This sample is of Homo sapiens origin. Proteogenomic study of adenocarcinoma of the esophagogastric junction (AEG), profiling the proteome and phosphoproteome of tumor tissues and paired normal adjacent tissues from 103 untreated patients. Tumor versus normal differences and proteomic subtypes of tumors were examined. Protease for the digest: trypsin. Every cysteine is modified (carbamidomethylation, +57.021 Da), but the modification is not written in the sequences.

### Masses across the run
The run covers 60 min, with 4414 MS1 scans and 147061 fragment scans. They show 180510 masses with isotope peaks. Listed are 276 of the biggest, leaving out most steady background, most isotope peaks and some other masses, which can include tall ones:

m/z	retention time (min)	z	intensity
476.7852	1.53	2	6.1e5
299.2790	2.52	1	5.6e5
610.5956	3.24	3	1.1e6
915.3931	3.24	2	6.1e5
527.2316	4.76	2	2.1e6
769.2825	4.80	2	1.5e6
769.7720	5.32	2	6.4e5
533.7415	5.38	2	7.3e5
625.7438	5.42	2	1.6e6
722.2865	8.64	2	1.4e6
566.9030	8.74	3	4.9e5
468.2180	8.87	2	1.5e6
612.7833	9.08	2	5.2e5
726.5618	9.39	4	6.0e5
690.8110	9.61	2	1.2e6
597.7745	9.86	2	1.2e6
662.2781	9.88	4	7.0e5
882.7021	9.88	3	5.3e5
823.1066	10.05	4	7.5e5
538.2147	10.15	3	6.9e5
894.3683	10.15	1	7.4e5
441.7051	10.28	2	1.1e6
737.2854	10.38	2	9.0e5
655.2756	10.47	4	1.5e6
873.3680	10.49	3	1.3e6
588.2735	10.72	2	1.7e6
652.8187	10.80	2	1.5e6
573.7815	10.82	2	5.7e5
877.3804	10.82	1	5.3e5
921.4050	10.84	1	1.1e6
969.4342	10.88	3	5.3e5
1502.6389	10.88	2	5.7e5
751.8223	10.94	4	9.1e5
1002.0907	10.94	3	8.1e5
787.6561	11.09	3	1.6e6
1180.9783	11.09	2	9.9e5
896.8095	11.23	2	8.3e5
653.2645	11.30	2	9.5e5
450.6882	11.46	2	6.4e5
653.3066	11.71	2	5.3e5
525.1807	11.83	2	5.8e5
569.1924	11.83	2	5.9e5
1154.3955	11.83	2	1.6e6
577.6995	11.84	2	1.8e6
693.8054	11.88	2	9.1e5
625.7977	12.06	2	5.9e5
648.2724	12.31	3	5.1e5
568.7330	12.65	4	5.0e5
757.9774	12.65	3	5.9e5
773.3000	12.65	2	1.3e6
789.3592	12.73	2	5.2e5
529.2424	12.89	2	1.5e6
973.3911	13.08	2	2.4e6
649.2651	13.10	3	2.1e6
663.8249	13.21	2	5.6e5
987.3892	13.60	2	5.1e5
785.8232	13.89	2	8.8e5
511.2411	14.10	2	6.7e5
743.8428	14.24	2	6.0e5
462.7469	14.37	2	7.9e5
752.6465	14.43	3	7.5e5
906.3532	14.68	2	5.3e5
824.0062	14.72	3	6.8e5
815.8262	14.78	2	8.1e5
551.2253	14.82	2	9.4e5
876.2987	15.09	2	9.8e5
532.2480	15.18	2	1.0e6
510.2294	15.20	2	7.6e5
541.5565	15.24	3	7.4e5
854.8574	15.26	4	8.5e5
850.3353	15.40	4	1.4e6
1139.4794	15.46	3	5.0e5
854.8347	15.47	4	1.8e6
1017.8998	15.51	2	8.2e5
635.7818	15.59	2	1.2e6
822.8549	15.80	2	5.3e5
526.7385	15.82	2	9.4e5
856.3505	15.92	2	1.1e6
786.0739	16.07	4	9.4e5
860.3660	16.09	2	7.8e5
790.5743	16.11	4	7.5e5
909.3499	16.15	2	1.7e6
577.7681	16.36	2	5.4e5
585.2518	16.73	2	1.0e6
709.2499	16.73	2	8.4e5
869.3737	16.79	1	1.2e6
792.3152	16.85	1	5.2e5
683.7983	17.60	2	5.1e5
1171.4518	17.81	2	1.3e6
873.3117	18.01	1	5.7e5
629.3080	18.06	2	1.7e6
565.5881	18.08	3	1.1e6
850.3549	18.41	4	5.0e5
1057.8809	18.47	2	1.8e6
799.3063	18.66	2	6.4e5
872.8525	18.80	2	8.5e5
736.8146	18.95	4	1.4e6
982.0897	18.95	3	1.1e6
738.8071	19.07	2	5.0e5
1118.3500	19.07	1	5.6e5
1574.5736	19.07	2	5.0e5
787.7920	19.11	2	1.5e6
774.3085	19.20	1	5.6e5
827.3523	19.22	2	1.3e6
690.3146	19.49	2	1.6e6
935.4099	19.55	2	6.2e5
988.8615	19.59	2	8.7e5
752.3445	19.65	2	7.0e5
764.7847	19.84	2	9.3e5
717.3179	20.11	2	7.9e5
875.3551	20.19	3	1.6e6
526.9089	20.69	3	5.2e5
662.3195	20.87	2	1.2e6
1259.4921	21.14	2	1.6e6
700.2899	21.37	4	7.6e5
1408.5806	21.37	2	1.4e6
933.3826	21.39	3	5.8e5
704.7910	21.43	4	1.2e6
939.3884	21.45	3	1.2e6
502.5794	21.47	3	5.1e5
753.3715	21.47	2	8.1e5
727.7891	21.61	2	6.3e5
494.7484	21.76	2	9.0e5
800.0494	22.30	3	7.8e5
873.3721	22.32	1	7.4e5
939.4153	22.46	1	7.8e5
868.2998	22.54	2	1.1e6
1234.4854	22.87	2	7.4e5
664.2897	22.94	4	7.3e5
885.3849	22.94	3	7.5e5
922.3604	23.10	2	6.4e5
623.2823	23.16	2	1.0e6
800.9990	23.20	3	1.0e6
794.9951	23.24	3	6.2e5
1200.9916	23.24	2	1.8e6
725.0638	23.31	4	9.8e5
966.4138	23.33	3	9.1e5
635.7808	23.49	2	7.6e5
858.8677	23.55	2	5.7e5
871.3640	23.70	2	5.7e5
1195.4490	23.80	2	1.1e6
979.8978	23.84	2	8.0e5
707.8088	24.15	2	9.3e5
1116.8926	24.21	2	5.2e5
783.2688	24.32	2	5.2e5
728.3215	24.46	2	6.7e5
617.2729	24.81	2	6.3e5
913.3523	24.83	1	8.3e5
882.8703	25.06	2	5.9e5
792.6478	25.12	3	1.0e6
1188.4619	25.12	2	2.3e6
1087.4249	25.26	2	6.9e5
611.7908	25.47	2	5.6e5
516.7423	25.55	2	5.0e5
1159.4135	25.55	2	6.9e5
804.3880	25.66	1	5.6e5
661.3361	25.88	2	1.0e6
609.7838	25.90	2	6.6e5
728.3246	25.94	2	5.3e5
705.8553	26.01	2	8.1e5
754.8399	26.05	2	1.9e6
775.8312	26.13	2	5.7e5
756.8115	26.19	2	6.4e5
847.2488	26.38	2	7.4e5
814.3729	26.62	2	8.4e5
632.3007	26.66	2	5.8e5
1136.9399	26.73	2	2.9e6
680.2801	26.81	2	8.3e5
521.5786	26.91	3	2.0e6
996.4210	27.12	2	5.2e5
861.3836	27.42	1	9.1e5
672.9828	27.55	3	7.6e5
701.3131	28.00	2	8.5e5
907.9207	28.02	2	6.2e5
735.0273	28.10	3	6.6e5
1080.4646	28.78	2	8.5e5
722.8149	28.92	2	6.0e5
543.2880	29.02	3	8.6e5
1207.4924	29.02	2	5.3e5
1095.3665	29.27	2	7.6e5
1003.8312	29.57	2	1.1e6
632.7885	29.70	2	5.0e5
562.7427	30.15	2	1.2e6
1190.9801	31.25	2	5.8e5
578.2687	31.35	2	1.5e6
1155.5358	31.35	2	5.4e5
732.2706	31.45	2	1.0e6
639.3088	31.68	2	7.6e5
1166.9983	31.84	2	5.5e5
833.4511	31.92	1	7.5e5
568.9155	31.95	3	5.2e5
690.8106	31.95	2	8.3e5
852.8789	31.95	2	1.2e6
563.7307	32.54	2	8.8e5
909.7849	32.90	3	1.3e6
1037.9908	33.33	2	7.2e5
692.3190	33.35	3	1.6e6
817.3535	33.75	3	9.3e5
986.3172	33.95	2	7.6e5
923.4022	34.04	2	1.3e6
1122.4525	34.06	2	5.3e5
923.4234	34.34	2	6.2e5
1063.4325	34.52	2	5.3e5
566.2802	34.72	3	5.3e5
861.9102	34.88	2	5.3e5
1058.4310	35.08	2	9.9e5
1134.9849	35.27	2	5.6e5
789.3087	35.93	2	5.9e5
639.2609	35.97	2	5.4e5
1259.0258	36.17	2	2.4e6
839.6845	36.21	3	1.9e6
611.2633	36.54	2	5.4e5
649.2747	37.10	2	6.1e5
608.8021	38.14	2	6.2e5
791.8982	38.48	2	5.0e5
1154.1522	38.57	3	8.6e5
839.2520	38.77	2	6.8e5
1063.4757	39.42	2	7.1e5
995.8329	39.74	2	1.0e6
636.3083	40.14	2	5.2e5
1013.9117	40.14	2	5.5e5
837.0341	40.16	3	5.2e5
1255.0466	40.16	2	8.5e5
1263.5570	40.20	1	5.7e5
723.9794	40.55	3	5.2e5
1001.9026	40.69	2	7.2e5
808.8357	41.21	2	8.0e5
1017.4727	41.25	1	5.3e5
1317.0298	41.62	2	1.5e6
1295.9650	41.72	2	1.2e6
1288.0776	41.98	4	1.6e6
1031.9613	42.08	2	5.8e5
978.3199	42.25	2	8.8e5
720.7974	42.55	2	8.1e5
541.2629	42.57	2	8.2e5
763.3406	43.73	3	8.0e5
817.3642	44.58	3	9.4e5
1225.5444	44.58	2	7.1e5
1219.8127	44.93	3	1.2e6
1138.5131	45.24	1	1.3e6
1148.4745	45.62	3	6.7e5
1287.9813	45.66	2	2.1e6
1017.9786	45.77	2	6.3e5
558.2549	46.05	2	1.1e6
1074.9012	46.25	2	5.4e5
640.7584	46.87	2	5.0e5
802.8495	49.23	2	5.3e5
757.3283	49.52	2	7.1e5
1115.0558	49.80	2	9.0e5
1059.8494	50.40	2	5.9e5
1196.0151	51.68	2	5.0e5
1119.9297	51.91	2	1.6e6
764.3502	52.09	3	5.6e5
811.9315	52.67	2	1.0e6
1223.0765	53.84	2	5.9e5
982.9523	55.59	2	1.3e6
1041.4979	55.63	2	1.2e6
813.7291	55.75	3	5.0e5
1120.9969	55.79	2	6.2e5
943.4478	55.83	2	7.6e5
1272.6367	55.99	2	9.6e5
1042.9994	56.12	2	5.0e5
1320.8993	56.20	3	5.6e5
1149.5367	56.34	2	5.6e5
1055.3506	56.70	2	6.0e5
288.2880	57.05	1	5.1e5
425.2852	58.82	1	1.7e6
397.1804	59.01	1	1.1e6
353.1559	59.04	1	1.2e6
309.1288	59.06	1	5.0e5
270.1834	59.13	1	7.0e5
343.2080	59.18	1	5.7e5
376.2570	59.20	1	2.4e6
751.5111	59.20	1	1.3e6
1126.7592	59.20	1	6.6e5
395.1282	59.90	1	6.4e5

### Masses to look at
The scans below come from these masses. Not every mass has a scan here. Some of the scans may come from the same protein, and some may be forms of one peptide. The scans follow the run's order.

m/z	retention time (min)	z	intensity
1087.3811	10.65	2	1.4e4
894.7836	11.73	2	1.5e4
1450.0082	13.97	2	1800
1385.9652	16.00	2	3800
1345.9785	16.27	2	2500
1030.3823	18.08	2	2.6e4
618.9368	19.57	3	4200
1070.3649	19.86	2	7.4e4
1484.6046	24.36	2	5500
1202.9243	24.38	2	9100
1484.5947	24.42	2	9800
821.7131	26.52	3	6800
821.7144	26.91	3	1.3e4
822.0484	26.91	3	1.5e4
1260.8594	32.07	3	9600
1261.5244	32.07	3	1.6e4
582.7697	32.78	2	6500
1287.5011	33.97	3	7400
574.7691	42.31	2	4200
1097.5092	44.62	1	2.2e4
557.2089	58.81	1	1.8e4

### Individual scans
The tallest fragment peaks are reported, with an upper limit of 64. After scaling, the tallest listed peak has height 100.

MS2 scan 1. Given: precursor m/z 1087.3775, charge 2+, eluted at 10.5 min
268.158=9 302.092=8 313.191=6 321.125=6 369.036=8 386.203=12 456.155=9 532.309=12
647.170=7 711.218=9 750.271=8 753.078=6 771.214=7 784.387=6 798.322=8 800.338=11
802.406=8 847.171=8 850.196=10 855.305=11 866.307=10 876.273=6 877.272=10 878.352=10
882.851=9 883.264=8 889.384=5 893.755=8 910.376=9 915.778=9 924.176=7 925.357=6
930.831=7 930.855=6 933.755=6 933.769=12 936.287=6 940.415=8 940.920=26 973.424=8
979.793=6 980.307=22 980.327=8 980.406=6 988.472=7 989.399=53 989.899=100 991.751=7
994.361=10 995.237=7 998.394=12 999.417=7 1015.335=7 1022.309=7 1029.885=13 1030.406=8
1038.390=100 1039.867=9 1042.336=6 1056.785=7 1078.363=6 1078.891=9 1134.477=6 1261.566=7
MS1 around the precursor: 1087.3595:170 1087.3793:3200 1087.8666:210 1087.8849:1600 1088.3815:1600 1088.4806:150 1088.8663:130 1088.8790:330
Best hit: SKPS(ph)S(ph)S(ph)EEDEGPGDKQEK
ID confidence: outside chance
Lower-ranked matches: S(ph)KPS(ph)SS(ph)EEDEGPGDKQEK, outside chance; S(ph)KPS(ph)S(ph)SEEDEGPGDKQEK, outside chance; S(ph)KPSS(ph)S(ph)EEDEGPGDKQEK, outside chance
The site of the modification is ambiguous.
Ion assignments for the first candidate: 532.309 (y4); 313.191 (b3); 386.203 (y3-H2O); 784.387 (y7-NH3); 930.831 (y16-H3PO4++); 877.272 (b15-NH3++); 1038.390 (precursor-H3PO4++); 1078.363 (precursor-H2O++); 1078.891 (precursor-NH3++)

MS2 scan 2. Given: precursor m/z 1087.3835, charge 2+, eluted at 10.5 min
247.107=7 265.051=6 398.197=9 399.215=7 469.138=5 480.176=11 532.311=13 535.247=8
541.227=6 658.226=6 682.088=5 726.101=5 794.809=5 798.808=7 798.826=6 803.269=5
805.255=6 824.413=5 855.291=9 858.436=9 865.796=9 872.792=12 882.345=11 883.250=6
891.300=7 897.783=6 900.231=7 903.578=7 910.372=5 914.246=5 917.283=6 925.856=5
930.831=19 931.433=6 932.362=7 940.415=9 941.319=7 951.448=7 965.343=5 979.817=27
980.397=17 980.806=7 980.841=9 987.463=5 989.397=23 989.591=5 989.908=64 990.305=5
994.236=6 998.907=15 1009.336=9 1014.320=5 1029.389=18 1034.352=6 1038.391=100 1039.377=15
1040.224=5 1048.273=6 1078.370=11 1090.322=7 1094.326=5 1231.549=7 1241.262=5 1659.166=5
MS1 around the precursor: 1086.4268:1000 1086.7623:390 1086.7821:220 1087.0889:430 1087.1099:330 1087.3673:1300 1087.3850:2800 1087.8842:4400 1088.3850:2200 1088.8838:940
Best hit: SKPS(ph)S(ph)S(ph)EEDEGPGDKQEK
ID confidence: uncertain
Lower-ranked matches: S(ph)KPSS(ph)S(ph)EEDEGPGDKQEK, outside chance
The site of the modification is ambiguous.
Ion assignments for the first candidate: 532.311 (y4); 858.436 (y8); 987.463 (y9); 1231.549 (y11); 979.817 (y16++); 480.176 (b4); 1014.320 (b17++); 798.808 (y14-H3PO4++); 930.831 (y16-H3PO4++); 965.343 (b17-H3PO4++); 1038.391 (precursor-H3PO4++); 1078.370 (precursor-H2O++)

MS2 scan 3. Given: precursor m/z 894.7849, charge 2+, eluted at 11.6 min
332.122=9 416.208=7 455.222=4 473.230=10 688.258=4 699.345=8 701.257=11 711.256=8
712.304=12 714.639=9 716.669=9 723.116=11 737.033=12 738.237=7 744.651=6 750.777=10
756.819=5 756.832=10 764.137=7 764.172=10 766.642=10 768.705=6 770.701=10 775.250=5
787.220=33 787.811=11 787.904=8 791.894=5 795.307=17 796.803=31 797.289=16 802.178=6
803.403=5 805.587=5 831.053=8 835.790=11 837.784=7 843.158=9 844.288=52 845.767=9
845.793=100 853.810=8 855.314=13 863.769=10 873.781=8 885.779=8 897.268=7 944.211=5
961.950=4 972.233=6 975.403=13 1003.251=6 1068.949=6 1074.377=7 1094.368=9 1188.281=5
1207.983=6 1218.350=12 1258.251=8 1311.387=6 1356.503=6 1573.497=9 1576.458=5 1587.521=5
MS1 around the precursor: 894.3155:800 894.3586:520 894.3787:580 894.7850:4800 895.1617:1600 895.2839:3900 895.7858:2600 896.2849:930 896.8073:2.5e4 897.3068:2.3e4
Best hit: SKPS(ph)S(ph)S(ph)EEDEGPGDK
ID confidence: uncertain
Lower-ranked matches: -
Ion assignments: 416.208 (y4); 473.230 (y5); 975.403 (y9); 787.220 (y13++); 455.222 (y5-H2O); 738.237 (y13-H3PO4++); 1218.350 (b10-H3PO4); 845.793 (precursor-H3PO4++); 885.779 (precursor-H2O++)

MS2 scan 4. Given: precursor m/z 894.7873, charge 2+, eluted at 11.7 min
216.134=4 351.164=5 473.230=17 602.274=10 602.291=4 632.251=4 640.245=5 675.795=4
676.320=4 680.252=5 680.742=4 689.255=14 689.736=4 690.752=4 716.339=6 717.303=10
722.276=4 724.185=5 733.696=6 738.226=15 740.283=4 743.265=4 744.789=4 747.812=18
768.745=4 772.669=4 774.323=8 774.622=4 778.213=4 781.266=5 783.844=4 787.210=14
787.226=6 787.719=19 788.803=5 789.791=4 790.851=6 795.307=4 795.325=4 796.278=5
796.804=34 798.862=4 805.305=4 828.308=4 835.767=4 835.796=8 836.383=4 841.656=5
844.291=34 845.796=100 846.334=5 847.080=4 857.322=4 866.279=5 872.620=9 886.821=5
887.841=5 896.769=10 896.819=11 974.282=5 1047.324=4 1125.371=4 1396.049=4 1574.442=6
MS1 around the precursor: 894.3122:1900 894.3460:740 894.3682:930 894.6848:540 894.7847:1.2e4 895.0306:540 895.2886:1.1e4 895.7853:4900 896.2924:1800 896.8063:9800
Best hit: SKPS(ph)S(ph)S(ph)EEDEGPGDK
ID confidence: favoured
Lower-ranked matches: -
Ion assignments: 473.230 (y5); 602.274 (y6); 717.303 (y7); 846.334 (y8); 787.226 (y13++); 216.134 (b2); 1125.371 (y10-NH3); 738.226 (y13-H3PO4++); 778.213 (y13-H2O++); 974.282 (b8-H3PO4); 845.796 (precursor-H3PO4++)

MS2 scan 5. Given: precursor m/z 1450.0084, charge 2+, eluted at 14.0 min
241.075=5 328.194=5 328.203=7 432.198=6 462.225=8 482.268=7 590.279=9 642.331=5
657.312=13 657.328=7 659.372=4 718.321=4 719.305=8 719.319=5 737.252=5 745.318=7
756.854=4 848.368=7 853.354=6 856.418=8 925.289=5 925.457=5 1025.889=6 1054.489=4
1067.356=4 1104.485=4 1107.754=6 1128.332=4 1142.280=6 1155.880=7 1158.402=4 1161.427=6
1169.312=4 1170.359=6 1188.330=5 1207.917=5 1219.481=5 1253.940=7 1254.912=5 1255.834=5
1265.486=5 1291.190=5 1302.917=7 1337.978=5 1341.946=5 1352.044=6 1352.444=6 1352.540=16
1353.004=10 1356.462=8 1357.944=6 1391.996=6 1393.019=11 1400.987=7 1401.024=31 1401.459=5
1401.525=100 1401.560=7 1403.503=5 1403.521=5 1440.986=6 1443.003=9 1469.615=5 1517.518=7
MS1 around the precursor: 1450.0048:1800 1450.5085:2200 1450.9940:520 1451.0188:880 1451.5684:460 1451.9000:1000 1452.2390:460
Best hit: no peptide assigned

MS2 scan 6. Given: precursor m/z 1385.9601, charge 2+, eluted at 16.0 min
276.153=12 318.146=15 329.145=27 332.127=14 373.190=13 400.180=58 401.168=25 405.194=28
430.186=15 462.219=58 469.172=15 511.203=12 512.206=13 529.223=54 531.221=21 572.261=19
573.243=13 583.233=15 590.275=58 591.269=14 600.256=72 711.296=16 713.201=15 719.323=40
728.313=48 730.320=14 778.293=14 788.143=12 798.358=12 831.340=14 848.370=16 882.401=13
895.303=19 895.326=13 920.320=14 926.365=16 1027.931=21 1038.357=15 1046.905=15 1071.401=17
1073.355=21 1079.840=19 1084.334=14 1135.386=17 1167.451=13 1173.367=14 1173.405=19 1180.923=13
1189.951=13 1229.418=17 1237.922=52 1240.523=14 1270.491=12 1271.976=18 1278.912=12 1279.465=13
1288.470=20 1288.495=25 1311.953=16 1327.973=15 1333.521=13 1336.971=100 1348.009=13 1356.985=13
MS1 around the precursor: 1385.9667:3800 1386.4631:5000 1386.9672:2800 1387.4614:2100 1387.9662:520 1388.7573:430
Best hit: AQEAEAQS(ph)EDDDEDT(ph)EEEQGEEK
ID confidence: secure
Lower-ranked matches: -
Ion assignments: 276.153 (y2); 405.194 (y3); 462.219 (y4); 590.275 (y5); 719.323 (y6); 848.370 (y7); 329.145 (b3); 400.180 (b4); 529.223 (b5); 600.256 (b6); 728.313 (b7); 895.326 (b8); 572.261 (y5-H2O); 573.243 (y5-NH3); 831.340 (y7-NH3); 512.206 (b5-NH3); 583.233 (b6-NH3); 711.296 (b7-NH3); 1336.971 (precursor-H3PO4++); 401.168 (int EAEA)

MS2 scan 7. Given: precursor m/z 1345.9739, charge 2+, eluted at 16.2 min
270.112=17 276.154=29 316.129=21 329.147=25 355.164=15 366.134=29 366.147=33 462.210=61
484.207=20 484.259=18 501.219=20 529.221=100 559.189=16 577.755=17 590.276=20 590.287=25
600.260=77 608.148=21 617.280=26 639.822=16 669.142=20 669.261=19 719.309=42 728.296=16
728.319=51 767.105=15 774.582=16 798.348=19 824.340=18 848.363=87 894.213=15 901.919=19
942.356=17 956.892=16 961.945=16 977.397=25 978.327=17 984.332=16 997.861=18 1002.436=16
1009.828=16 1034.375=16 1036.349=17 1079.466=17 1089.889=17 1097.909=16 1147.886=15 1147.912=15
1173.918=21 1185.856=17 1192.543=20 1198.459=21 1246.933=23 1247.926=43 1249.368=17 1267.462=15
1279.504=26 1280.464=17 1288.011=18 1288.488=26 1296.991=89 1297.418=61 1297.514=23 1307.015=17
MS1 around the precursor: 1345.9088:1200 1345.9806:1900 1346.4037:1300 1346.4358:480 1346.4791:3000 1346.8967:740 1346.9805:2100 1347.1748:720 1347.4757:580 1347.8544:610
Relative to scan 6, this peptide measures about 79.97 Da lighter. Recurring here: that scan's b5, b6, b7, y2, y4, y5, y6 and y7.
Best hit: AQEAEAQS(ph)EDDDEDTEEEQGEEK
ID confidence: uncertain
Lower-ranked matches: AQEAEAQSEDDDEDT(ph)EEEQGEEK, outside chance
The site of the modification is ambiguous.
Ion assignments for the first candidate: 276.154 (y2); 462.210 (y4); 590.276 (y5); 719.309 (y6); 848.363 (y7); 977.397 (y8); 329.147 (b3); 529.221 (b5); 600.260 (b6); 728.319 (b7); 1296.991 (precursor-H3PO4++)

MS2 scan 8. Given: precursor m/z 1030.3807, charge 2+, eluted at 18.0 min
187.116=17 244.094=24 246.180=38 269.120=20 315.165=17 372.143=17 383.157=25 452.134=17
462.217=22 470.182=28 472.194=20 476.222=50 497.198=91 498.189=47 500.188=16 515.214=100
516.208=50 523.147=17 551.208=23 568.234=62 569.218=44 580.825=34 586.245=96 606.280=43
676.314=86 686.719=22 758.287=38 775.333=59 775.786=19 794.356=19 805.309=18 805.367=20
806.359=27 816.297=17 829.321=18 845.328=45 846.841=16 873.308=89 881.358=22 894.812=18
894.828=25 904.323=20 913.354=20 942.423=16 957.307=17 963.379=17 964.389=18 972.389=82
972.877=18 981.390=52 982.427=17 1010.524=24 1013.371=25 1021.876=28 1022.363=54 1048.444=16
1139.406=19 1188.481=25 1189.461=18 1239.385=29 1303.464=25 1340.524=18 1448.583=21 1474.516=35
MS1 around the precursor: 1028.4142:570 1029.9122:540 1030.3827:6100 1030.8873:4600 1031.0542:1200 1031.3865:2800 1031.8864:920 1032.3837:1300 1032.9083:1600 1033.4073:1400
Best hit: EAANEAGDSS(ph)QDEAEDDVK
ID confidence: probable
Lower-ranked matches: EAANEAGDS(ph)SQDEAEDDVK, outside chance
The site of the modification is ambiguous.
Ion assignments for the first candidate: 246.180 (y2); 676.314 (y6); 805.367 (y7); 1048.444 (y9); 1474.516 (y13); 894.828 (y16++); 515.214 (b5); 586.245 (b6); 758.287 (b8); 845.328 (b9); 516.208 (y9-NH3++); 881.358 (y17-H3PO4++); 497.198 (b5-H2O); 498.189 (b5-NH3); 568.234 (b6-H2O); 569.218 (b6-NH3); 981.390 (precursor-H3PO4++); 1021.876 (precursor-NH3++); 244.094 (int NE)

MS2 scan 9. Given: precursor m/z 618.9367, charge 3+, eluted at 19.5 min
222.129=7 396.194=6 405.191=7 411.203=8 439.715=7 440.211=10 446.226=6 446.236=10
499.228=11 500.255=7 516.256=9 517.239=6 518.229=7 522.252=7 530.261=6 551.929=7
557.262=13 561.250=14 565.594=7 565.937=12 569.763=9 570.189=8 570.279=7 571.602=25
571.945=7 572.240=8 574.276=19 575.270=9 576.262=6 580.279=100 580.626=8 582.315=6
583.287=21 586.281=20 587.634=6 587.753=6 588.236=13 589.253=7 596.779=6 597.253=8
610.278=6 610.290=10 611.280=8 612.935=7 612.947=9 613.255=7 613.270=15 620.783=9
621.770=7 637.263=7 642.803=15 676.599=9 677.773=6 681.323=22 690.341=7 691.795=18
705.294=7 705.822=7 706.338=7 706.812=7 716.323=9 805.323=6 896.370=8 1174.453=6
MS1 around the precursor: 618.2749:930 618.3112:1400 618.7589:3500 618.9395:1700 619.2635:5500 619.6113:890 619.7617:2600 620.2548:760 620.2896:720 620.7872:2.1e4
Best hit: SSQGLHAPTS(ph)PEHAEAR
ID confidence: probable
Lower-ranked matches: SSQGLHAPT(ph)SPEHAEAR, outside chance
The site of the modification is ambiguous.
Ion assignments for the first candidate: 446.236 (y4); 583.287 (y5); 405.191 (y7++); 587.753 (y10++); 691.795 (y12++); 518.229 (y14+++); 610.290 (b6); 681.323 (b7); 440.211 (b9++); 572.240 (b11++); 705.294 (b13++); 805.323 (b15++); 396.194 (y7-H2O++); 439.715 (y8-H3PO4++); 574.276 (y11-H3PO4++); 642.803 (y12-H3PO4++); 586.281 (precursor-H3PO4+++); 612.935 (precursor-H2O+++); 613.270 (precursor-NH3+++)

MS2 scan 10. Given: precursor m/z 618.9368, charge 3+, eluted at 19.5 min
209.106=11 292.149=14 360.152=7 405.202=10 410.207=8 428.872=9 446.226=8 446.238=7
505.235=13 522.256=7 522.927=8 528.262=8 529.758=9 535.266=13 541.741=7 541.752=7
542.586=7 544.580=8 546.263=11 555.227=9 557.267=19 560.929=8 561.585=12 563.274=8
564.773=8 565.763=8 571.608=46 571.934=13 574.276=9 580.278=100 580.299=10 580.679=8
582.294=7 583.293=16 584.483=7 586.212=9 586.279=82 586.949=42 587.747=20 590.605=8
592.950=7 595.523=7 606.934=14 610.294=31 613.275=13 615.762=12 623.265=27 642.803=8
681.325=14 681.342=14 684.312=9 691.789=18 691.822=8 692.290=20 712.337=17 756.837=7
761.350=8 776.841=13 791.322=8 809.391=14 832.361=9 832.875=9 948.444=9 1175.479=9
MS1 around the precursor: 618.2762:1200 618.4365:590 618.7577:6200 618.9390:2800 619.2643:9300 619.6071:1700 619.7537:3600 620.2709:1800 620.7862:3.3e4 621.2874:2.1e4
The same precursor as scan 9 and at about the same time. Shared peaks include that scan's b6, b7, y4, y5, y10++ and y12++.
Best hit: SSQGLHAPTS(ph)PEHAEAR
ID confidence: probable
Lower-ranked matches: SSQGLHAPT(ph)SPEHAEAR, outside chance
The site of the modification is ambiguous.
Ion assignments for the first candidate: 446.238 (y4); 583.293 (y5); 292.149 (y5++); 712.337 (y6); 809.391 (y7); 405.202 (y7++); 587.747 (y10++); 623.265 (y11++); 691.789 (y12++); 776.841 (y14++); 360.152 (b4); 610.294 (b6); 681.325 (b7); 574.276 (y11-H3PO4++); 642.803 (y12-H3PO4++); 832.361 (y15-NH3++); 761.350 (b8-NH3); 948.444 (b10-H3PO4); 691.822 (b14-H3PO4++); 586.279 (precursor-H3PO4+++); 613.275 (precursor-NH3+++); 692.290 (y12++ isotope)

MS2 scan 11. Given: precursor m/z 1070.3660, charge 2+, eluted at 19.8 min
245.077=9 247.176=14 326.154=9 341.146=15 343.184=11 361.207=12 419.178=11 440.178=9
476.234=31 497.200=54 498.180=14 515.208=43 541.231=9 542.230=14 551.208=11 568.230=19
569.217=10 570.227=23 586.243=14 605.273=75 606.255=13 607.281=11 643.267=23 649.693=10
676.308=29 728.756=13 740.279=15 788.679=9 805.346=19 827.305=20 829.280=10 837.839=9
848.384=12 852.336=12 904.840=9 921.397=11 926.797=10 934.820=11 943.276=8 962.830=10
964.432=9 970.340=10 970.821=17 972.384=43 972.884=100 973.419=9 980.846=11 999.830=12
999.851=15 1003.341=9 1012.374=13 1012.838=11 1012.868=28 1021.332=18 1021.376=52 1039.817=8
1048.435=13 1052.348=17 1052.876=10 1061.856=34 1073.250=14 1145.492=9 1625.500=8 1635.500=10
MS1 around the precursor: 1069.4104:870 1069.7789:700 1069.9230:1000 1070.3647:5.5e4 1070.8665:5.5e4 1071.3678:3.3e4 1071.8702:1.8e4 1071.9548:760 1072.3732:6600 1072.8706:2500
Relative to scan 8, this peptide measures about 79.97 Da heavier. Shared peaks include that scan's b5, b6, y6 and y9. Shifted by that mass, divided by the ion's charge: that scan's y16++ to 934.820.
Best hit: EAANEAGDS(ph)S(ph)QDEAEDDVK
ID confidence: secure
Lower-ranked matches: -
Ion assignments: 361.207 (y3); 476.234 (y4); 605.273 (y5); 676.308 (y6); 805.346 (y7); 1048.435 (y9); 1625.500 (y14); 934.820 (y16++); 970.340 (y17++); 515.208 (b5); 586.243 (b6); 643.267 (b7); 728.756 (y13-H3PO4++); 497.200 (b5-H2O); 498.180 (b5-NH3); 568.230 (b6-H2O); 569.217 (b6-NH3); 740.279 (b8-H2O); 827.305 (b9-H3PO4); 1021.376 (precursor-H3PO4++); 1061.856 (precursor-NH3++); 245.077 (int DE)

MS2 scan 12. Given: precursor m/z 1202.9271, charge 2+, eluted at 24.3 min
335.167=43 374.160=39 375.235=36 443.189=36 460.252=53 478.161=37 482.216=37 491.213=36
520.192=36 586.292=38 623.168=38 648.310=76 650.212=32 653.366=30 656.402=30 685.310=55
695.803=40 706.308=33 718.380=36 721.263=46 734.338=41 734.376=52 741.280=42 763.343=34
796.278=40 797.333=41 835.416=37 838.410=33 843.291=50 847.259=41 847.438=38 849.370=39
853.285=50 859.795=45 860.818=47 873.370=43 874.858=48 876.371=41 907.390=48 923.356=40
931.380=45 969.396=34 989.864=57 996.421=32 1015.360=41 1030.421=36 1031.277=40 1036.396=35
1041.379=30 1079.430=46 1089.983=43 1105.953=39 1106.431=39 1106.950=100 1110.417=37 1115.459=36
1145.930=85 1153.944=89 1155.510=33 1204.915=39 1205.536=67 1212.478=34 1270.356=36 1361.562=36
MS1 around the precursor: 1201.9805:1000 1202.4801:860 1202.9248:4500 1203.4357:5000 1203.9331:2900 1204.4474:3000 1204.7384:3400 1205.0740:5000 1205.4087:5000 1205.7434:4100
Best hit: FAEDEEKS(ph)ENSS(ph)EDGDITDK
ID confidence: uncertain
Lower-ranked matches: FAEDEEKS(ph)ENS(ph)SEDGDITDK, outside chance; FAEDEEKSENS(ph)S(ph)EDGDITDK, outside chance
The site of the modification is ambiguous.
Ion assignments for the first candidate: 648.310 (y6); 763.343 (y7); 721.263 (b6); 849.370 (b7); 1041.379 (y9-H2O); 1153.944 (precursor-H3PO4++)

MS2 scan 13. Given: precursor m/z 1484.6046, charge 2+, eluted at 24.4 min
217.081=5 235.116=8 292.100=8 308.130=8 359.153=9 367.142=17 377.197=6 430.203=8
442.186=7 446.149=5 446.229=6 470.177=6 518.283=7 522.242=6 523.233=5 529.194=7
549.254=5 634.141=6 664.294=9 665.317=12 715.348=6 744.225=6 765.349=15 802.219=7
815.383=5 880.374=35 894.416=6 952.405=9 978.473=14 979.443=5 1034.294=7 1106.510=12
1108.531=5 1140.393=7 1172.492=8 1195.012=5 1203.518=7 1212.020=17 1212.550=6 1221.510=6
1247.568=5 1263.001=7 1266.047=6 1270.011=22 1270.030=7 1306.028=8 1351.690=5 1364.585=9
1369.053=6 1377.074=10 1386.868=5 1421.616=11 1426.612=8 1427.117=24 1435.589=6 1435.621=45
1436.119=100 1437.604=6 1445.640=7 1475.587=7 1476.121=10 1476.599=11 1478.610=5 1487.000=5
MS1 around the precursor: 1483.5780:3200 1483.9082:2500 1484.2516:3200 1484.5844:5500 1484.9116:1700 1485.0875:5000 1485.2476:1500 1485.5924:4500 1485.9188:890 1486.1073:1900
Best hit: SEAAAPHTDAGGGLSS(ph)DEEEGTSSQAEAAR
ID confidence: uncertain
Lower-ranked matches: SEAAAPHTDAGGGLS(ph)SDEEEGTSSQAEAAR, uncertain
The site of the modification is ambiguous.
Ion assignments for the first candidate: 446.229 (y4); 1106.510 (y11); 1364.585 (y13); 1270.011 (y25++); 217.081 (b2); 359.153 (b4); 664.294 (b7); 765.349 (b8); 880.374 (b9); 715.348 (y7-NH3); 1172.492 (y24-H3PO4++); 1435.621 (precursor-H3PO4++); 1475.587 (precursor-H2O++); 1436.119 (precursor-H3PO4++ isotope)

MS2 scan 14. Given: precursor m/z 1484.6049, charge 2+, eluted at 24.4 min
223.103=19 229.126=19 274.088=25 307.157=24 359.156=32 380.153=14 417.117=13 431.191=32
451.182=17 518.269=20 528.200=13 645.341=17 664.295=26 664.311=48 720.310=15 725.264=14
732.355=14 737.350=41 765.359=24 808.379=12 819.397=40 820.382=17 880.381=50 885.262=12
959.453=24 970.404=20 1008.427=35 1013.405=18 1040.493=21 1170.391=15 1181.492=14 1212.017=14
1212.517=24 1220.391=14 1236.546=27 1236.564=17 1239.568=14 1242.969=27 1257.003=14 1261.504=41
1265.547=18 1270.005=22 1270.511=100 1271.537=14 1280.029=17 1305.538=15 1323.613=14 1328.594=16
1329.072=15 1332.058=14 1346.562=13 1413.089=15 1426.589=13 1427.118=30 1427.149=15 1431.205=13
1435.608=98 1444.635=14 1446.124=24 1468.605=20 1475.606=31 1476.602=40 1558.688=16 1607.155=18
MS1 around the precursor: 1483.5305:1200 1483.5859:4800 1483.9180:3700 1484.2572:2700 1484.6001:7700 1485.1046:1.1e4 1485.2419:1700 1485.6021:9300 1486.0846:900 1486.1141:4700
Best hit: SEAAAPHTDAGGGLSSDEEEGT(ph)SSQAEAAR
ID confidence: uncertain
Lower-ranked matches: SEAAAPHTDAGGGLSS(ph)DEEEGTSSQAEAAR, outside chance; SEAAAPHTDAGGGLS(ph)SDEEEGTSSQAEAAR, outside chance; SEAAAPHTDAGGGLSSDEEEGTS(ph)SQAEAAR, outside chance
The site of the modification is ambiguous.
Ion assignments for the first candidate: 645.341 (y6); 732.355 (y7); 819.397 (y8); 1270.005 (y25++); 1305.538 (y26++); 359.156 (b4); 664.311 (b7); 765.359 (b8); 880.381 (b9); 1008.427 (b11); 229.126 (y2-NH3); 959.453 (y10-H3PO4); 1346.562 (y13-H3PO4); 1261.504 (y25-NH3++); 1332.058 (y27-H2O++); 1435.608 (precursor-H3PO4++); 1475.606 (precursor-H2O++)

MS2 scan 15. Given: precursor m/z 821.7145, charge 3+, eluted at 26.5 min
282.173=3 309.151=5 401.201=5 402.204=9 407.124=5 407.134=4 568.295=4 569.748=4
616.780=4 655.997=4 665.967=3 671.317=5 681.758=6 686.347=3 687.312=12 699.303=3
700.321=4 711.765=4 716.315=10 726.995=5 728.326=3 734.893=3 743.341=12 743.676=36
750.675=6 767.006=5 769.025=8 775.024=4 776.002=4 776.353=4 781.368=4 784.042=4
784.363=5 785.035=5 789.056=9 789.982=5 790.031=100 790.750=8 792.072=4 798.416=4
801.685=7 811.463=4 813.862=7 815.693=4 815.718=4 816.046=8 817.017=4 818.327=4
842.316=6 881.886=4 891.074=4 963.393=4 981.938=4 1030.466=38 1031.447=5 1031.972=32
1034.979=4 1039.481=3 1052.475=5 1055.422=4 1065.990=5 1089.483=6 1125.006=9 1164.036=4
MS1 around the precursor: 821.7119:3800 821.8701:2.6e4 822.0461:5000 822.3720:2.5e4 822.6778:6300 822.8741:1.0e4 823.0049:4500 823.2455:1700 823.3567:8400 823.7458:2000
Best hit: LTADPGGSSETSSQVLENHT(ph)KPK
ID confidence: outside chance
Lower-ranked matches: LTADPGGSS(ph)ETSSQVLENHTKPK, outside chance; LTADPGGS(ph)SETSSQVLENHTKPK, outside chance; LTADPGGSSETSS(ph)QVLENHTKPK, outside chance
The site of the modification is ambiguous.
Ion assignments for the first candidate: 1031.972 (y19++); 1089.483 (y20++); 1125.006 (y21++); 401.201 (b4); 789.056 (precursor-H3PO4+++); 815.718 (precursor-H2O+++); 816.046 (precursor-NH3+++)

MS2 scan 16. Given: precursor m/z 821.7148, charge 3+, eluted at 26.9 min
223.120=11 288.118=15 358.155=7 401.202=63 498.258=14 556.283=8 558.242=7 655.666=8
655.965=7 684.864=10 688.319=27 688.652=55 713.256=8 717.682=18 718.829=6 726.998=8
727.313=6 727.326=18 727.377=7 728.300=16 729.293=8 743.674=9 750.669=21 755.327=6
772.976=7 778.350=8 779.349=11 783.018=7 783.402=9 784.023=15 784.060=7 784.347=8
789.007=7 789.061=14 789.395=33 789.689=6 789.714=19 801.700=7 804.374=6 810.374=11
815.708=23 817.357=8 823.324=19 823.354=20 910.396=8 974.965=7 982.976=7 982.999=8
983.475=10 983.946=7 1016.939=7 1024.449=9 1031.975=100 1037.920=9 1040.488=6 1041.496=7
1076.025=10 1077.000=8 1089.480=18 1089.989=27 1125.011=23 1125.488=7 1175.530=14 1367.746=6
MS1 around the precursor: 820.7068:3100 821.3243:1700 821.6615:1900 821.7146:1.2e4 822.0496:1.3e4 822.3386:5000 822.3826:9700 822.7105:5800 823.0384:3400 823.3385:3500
Best hit: LTADPGGSSETSSQVLENHT(ph)KPK
ID confidence: favoured
Lower-ranked matches: -
Ion assignments: 804.374 (y6); 1031.975 (y19++); 1089.480 (y20++); 1125.011 (y21++); 1175.530 (y22++); 784.023 (y22+++); 401.202 (b4); 498.258 (b5); 982.976 (y19-H3PO4++); 1040.488 (y20-H3PO4++); 1076.025 (y21-H3PO4++); 1037.920 (b20-NH3++); 789.061 (precursor-H3PO4+++); 815.708 (precursor-H2O+++); 288.118 (int TAD); 789.395 (precursor-H3PO4+++ isotope); 983.475 (y19-H3PO4++ isotope); 1089.989 (y20++ isotope)

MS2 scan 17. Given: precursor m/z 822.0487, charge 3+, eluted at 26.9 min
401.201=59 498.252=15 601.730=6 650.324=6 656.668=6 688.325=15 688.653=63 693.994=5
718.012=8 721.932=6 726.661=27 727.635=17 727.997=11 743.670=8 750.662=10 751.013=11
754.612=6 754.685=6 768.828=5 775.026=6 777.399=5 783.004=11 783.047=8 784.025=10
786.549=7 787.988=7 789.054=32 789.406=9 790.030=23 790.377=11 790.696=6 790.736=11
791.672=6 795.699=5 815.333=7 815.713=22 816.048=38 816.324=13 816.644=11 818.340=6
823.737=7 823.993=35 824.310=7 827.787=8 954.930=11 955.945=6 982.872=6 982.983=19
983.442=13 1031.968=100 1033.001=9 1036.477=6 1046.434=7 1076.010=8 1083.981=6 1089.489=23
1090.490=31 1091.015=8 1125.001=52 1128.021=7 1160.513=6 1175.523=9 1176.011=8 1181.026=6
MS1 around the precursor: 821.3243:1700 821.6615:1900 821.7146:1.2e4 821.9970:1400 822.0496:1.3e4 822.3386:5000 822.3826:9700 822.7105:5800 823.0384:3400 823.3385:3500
Best hit: LTADPGGSSETSSQVLENHT(ph)KPK at M+1
ID confidence: uncertain
Lower-ranked matches: LTADPGGSSETSS(ph)QVLENHTKPK at M+1, outside chance; LTADPGGSSETS(ph)SQVLENHTKPK at M+1, outside chance
The site of the modification is ambiguous.
Ion assignments for the first candidate: 954.930 (y17++); 983.442 (y18++); 1031.968 (y19++); 1089.489 (y20++); 726.661 (y20+++); 1125.001 (y21++); 1175.523 (y22++); 401.201 (b4); 498.252 (b5); 1046.434 (b20++); 982.983 (y19-H3PO4++); 1076.010 (y21-H3PO4++); 789.054 (precursor-H3PO4+++); 815.713 (precursor-H2O+++); 816.048 (precursor-H2O+++ isotope)

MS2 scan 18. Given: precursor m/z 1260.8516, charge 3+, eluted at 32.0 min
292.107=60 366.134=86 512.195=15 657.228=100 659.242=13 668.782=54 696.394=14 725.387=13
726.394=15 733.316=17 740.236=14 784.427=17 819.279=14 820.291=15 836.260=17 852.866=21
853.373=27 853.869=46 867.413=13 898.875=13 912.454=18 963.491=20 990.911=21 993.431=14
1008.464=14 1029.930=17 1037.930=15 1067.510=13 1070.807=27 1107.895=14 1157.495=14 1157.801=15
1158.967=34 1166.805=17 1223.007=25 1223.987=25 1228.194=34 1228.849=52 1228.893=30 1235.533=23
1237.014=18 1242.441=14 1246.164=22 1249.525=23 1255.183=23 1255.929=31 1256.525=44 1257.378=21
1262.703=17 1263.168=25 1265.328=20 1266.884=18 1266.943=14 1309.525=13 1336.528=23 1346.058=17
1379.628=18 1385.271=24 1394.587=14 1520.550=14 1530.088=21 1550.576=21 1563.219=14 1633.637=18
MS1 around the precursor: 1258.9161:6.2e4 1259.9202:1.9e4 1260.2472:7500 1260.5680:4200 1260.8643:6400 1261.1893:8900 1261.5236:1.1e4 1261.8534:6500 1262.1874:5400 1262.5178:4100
Best hit: IKEEPVSEEGEEDEEQEAEEEPMDTS(ph)PSGLHSK
ID confidence: uncertain
Lower-ranked matches: IKEEPVSEEGEEDEEQEAEEEPMDT(ph)SPSGLHSK, outside chance; IKEEPVSEEGEEDEEQEAEEEPMDTSPSGLHS(ph)K, outside chance
The site of the modification is ambiguous.
Ion assignments for the first candidate: 725.387 (y7); 993.431 (y9); 668.782 (y12++); 733.316 (y13++); 696.394 (b6); 912.454 (b8); 1223.007 (b21++); 1394.587 (b24++); 1228.194 (precursor-H3PO4+++); 1255.183 (precursor-NH3+++)

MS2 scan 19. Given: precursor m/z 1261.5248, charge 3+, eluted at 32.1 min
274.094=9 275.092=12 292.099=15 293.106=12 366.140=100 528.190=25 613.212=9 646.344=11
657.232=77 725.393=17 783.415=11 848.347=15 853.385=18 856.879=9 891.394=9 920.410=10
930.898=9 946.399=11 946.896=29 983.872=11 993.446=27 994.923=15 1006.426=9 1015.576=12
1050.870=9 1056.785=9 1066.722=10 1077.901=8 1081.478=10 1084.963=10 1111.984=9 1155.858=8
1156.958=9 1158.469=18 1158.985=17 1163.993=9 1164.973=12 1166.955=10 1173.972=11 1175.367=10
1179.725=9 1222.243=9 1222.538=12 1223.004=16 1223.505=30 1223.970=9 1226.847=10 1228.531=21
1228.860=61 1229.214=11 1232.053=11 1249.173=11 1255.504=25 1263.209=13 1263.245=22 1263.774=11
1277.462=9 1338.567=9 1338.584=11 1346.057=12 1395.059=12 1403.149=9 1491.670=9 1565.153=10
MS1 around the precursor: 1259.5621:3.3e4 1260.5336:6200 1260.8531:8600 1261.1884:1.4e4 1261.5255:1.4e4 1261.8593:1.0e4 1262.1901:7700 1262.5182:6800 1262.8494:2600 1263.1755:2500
Best hit: IKEEPVSEEGEEDEEQEAEEEPMDTS(ph)PSGLHSK at M+2
ID confidence: uncertain
Lower-ranked matches: -
Ion assignments: 725.393 (y7); 993.446 (y9); 783.415 (b7); 1158.469 (b20++); 1223.004 (b21++); 1163.993 (y21-H3PO4++); 1338.584 (b12-H2O); 1084.963 (b19-H2O++); 1223.505 (b21++ isotope)

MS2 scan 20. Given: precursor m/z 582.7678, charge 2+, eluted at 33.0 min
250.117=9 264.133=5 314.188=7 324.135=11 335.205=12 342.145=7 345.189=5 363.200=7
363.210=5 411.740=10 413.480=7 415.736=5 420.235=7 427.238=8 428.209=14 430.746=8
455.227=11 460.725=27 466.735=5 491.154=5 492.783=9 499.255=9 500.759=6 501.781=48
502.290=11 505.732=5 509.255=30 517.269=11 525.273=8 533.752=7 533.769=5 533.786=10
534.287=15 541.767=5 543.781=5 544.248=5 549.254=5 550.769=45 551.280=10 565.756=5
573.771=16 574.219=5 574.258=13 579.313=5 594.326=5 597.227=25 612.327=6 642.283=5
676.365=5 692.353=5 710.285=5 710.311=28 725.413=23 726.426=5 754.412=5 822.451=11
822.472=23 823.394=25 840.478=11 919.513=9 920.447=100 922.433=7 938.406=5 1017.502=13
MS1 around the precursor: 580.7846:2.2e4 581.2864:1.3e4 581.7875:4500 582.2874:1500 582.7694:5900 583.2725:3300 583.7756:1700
Best hit: M(ox)PPLIADS(ph)PK
ID confidence: secure
Lower-ranked matches: -
Ion assignments: 597.227 (y5); 710.311 (y6); 823.394 (y7); 920.447 (y8); 460.725 (y8++); 1017.502 (y9); 509.255 (y9++); 342.145 (b3); 455.227 (b4); 428.209 (y4-H3PO4); 499.255 (y5-H3PO4); 612.327 (y6-H3PO4); 725.413 (y7-H3PO4); 363.210 (y7-H3PO4++); 822.472 (y8-H3PO4); 411.740 (y8-H3PO4++); 919.513 (y9-H3PO4); 324.135 (b3-H2O); 427.238 (a4); 533.786 (precursor-H3PO4++); 550.769 (precursor-CH4SO++); 573.771 (precursor-H2O++); 574.258 (precursor-NH3++)

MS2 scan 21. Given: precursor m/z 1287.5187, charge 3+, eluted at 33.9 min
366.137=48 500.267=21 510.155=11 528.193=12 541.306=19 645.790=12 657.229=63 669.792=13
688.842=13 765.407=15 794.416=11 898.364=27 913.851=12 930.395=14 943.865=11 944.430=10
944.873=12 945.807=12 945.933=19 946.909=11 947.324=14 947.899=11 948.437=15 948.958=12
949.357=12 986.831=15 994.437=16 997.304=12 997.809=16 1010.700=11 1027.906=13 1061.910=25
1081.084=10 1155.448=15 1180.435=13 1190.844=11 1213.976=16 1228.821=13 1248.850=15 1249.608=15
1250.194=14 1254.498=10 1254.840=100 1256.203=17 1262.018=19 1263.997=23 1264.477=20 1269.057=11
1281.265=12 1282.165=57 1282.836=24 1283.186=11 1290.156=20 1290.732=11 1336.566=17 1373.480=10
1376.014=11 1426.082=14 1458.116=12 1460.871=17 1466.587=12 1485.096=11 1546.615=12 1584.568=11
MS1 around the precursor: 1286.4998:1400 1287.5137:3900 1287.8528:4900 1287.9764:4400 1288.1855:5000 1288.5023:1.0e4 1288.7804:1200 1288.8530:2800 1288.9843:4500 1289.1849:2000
Best hit: IKEEPVS(ph)EEGEEDEEQEAEEEPMDTS(ph)PSGLHSK
ID confidence: uncertain
Lower-ranked matches: IKEEPVS(ph)EEGEEDEEQEAEEEPMDTSPS(ph)GLHSK, outside chance
The site of the modification is ambiguous.
Ion assignments for the first candidate: 541.306 (y5); 1336.566 (y12); 1155.448 (y20++); 500.267 (b4); 794.416 (y8-H3PO4); 765.407 (b7-H3PO4); 669.792 (b12-H3PO4++); 1213.976 (b21-H3PO4++); 1254.840 (precursor-H3PO4+++)

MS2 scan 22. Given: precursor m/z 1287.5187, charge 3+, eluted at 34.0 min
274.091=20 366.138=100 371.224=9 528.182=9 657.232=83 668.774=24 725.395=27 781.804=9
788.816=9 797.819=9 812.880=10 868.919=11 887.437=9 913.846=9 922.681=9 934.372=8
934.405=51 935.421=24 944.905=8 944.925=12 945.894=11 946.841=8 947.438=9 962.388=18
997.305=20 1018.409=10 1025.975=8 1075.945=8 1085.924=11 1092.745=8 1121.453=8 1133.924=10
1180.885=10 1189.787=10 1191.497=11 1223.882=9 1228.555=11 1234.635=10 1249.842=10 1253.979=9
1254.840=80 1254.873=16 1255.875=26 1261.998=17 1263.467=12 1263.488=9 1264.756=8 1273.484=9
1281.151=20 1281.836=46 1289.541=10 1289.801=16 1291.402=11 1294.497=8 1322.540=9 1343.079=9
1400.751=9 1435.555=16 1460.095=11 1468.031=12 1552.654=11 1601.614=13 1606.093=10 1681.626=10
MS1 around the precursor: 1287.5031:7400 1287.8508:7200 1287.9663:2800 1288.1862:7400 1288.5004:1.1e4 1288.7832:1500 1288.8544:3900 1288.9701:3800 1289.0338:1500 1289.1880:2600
Best hit: IKEEPVS(ph)EEGEEDEEQEAEEEPMDTS(ph)PSGLHSK
ID confidence: uncertain
Lower-ranked matches: IKEEPVS(ph)EEGEEDEEQEAEEEPMDT(ph)SPSGLHSK, outside chance
The site of the modification is ambiguous.
Ion assignments for the first candidate: 725.395 (y7); 668.774 (y12++); 797.819 (y14++); 962.388 (y17++); 371.224 (b3); 1121.453 (b9); 1133.924 (b19++); 788.816 (y14-H2O++); 1289.541 (b11-H2O); 1253.979 (b21-H2O++); 1254.840 (precursor-H3PO4+++); 1281.836 (precursor-NH3+++)

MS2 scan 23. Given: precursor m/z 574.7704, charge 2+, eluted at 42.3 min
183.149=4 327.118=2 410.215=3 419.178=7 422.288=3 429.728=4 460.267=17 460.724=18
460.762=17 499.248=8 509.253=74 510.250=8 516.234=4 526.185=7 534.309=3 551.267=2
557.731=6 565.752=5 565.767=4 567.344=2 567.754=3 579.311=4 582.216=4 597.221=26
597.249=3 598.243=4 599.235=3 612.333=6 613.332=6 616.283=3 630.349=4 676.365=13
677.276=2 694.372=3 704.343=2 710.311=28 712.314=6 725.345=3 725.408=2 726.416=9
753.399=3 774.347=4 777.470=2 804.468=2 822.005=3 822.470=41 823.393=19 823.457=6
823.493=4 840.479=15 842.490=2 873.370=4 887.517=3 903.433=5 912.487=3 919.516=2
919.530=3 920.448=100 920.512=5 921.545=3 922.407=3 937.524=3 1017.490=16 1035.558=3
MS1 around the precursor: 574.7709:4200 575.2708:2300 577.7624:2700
Relative to scan 20, this peptide measures about 15.99 Da lighter. Shared peaks include that scan's y5, y6, y7, y8, y8++, y9 and y9++.
Best hit: MPPLIADS(ph)PK
ID confidence: secure
Lower-ranked matches: -
Ion assignments: 526.185 (y4); 597.221 (y5); 710.311 (y6); 823.393 (y7); 920.448 (y8); 460.724 (y8++); 1017.490 (y9); 509.253 (y9++); 499.248 (y5-H3PO4); 612.333 (y6-H3PO4); 725.408 (y7-H3PO4); 822.470 (y8-H3PO4); 903.433 (y8-NH3); 919.530 (y9-H3PO4); 460.267 (y9-H3PO4++); 534.309 (b5-H2O); 565.767 (precursor-H2O++)

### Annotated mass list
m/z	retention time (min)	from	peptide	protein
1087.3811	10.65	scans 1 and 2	SKPS(ph)S(ph)S(ph)EEDEGPGDKQEK (uncertain)	XPC, if the peptide is right
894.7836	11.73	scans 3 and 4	SKPS(ph)S(ph)S(ph)EEDEGPGDK (uncertain)	XPC, if the peptide is right
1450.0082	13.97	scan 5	unlabelled	-
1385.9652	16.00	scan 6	AQEAEAQS(ph)EDDDEDT(ph)EEEQGEEK	NOM1
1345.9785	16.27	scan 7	AQEAEAQS(ph)EDDDEDTEEEQGEEK (site uncertain)	NOM1
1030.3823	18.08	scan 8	EAANEAGDSS(ph)QDEAEDDVK (site uncertain)	POLR3E
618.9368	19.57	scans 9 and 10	SSQGLHAPTS(ph)PEHAEAR (site uncertain)	BRAT1
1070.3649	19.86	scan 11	EAANEAGDS(ph)S(ph)QDEAEDDVK	POLR3E
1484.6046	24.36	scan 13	SEAAAPHTDAGGGLSS(ph)DEEEGTSSQAEAAR (site uncertain)	XPC
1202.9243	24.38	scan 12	FAEDEEKS(ph)ENSS(ph)EDGDITDK (only a guess)	NOM1, if the peptide is right
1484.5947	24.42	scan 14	SEAAAPHTDAGGGLSSDEEEGT(ph)SSQAEAAR (site uncertain)	XPC
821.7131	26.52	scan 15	LTADPGGSSETSSQVLENHT(ph)KPK (only a guess)	XPC, if the peptide is right
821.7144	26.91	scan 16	LTADPGGSSETSSQVLENHT(ph)KPK (uncertain)	XPC, if the peptide is right
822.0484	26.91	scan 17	LTADPGGSSETSSQVLENHT(ph)KPK at M+1 (uncertain)	XPC, if the peptide is right
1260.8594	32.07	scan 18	IKEEPVSEEGEEDEEQEAEEEPMDTS(ph)PSGLHSK (only a guess)	POLR3E, if the peptide is right
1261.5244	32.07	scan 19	IKEEPVSEEGEEDEEQEAEEEPMDTS(ph)PSGLHSK at M+2 (uncertain)	POLR3E, if the peptide is right
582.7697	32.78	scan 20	M(ox)PPLIADS(ph)PK	PRKAA2
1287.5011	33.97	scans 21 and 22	IKEEPVS(ph)EEGEEDEEQEAEEEPMDTS(ph)PSGLHSK (uncertain)	POLR3E, if the peptide is right
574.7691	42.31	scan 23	MPPLIADS(ph)PK	PRKAA2
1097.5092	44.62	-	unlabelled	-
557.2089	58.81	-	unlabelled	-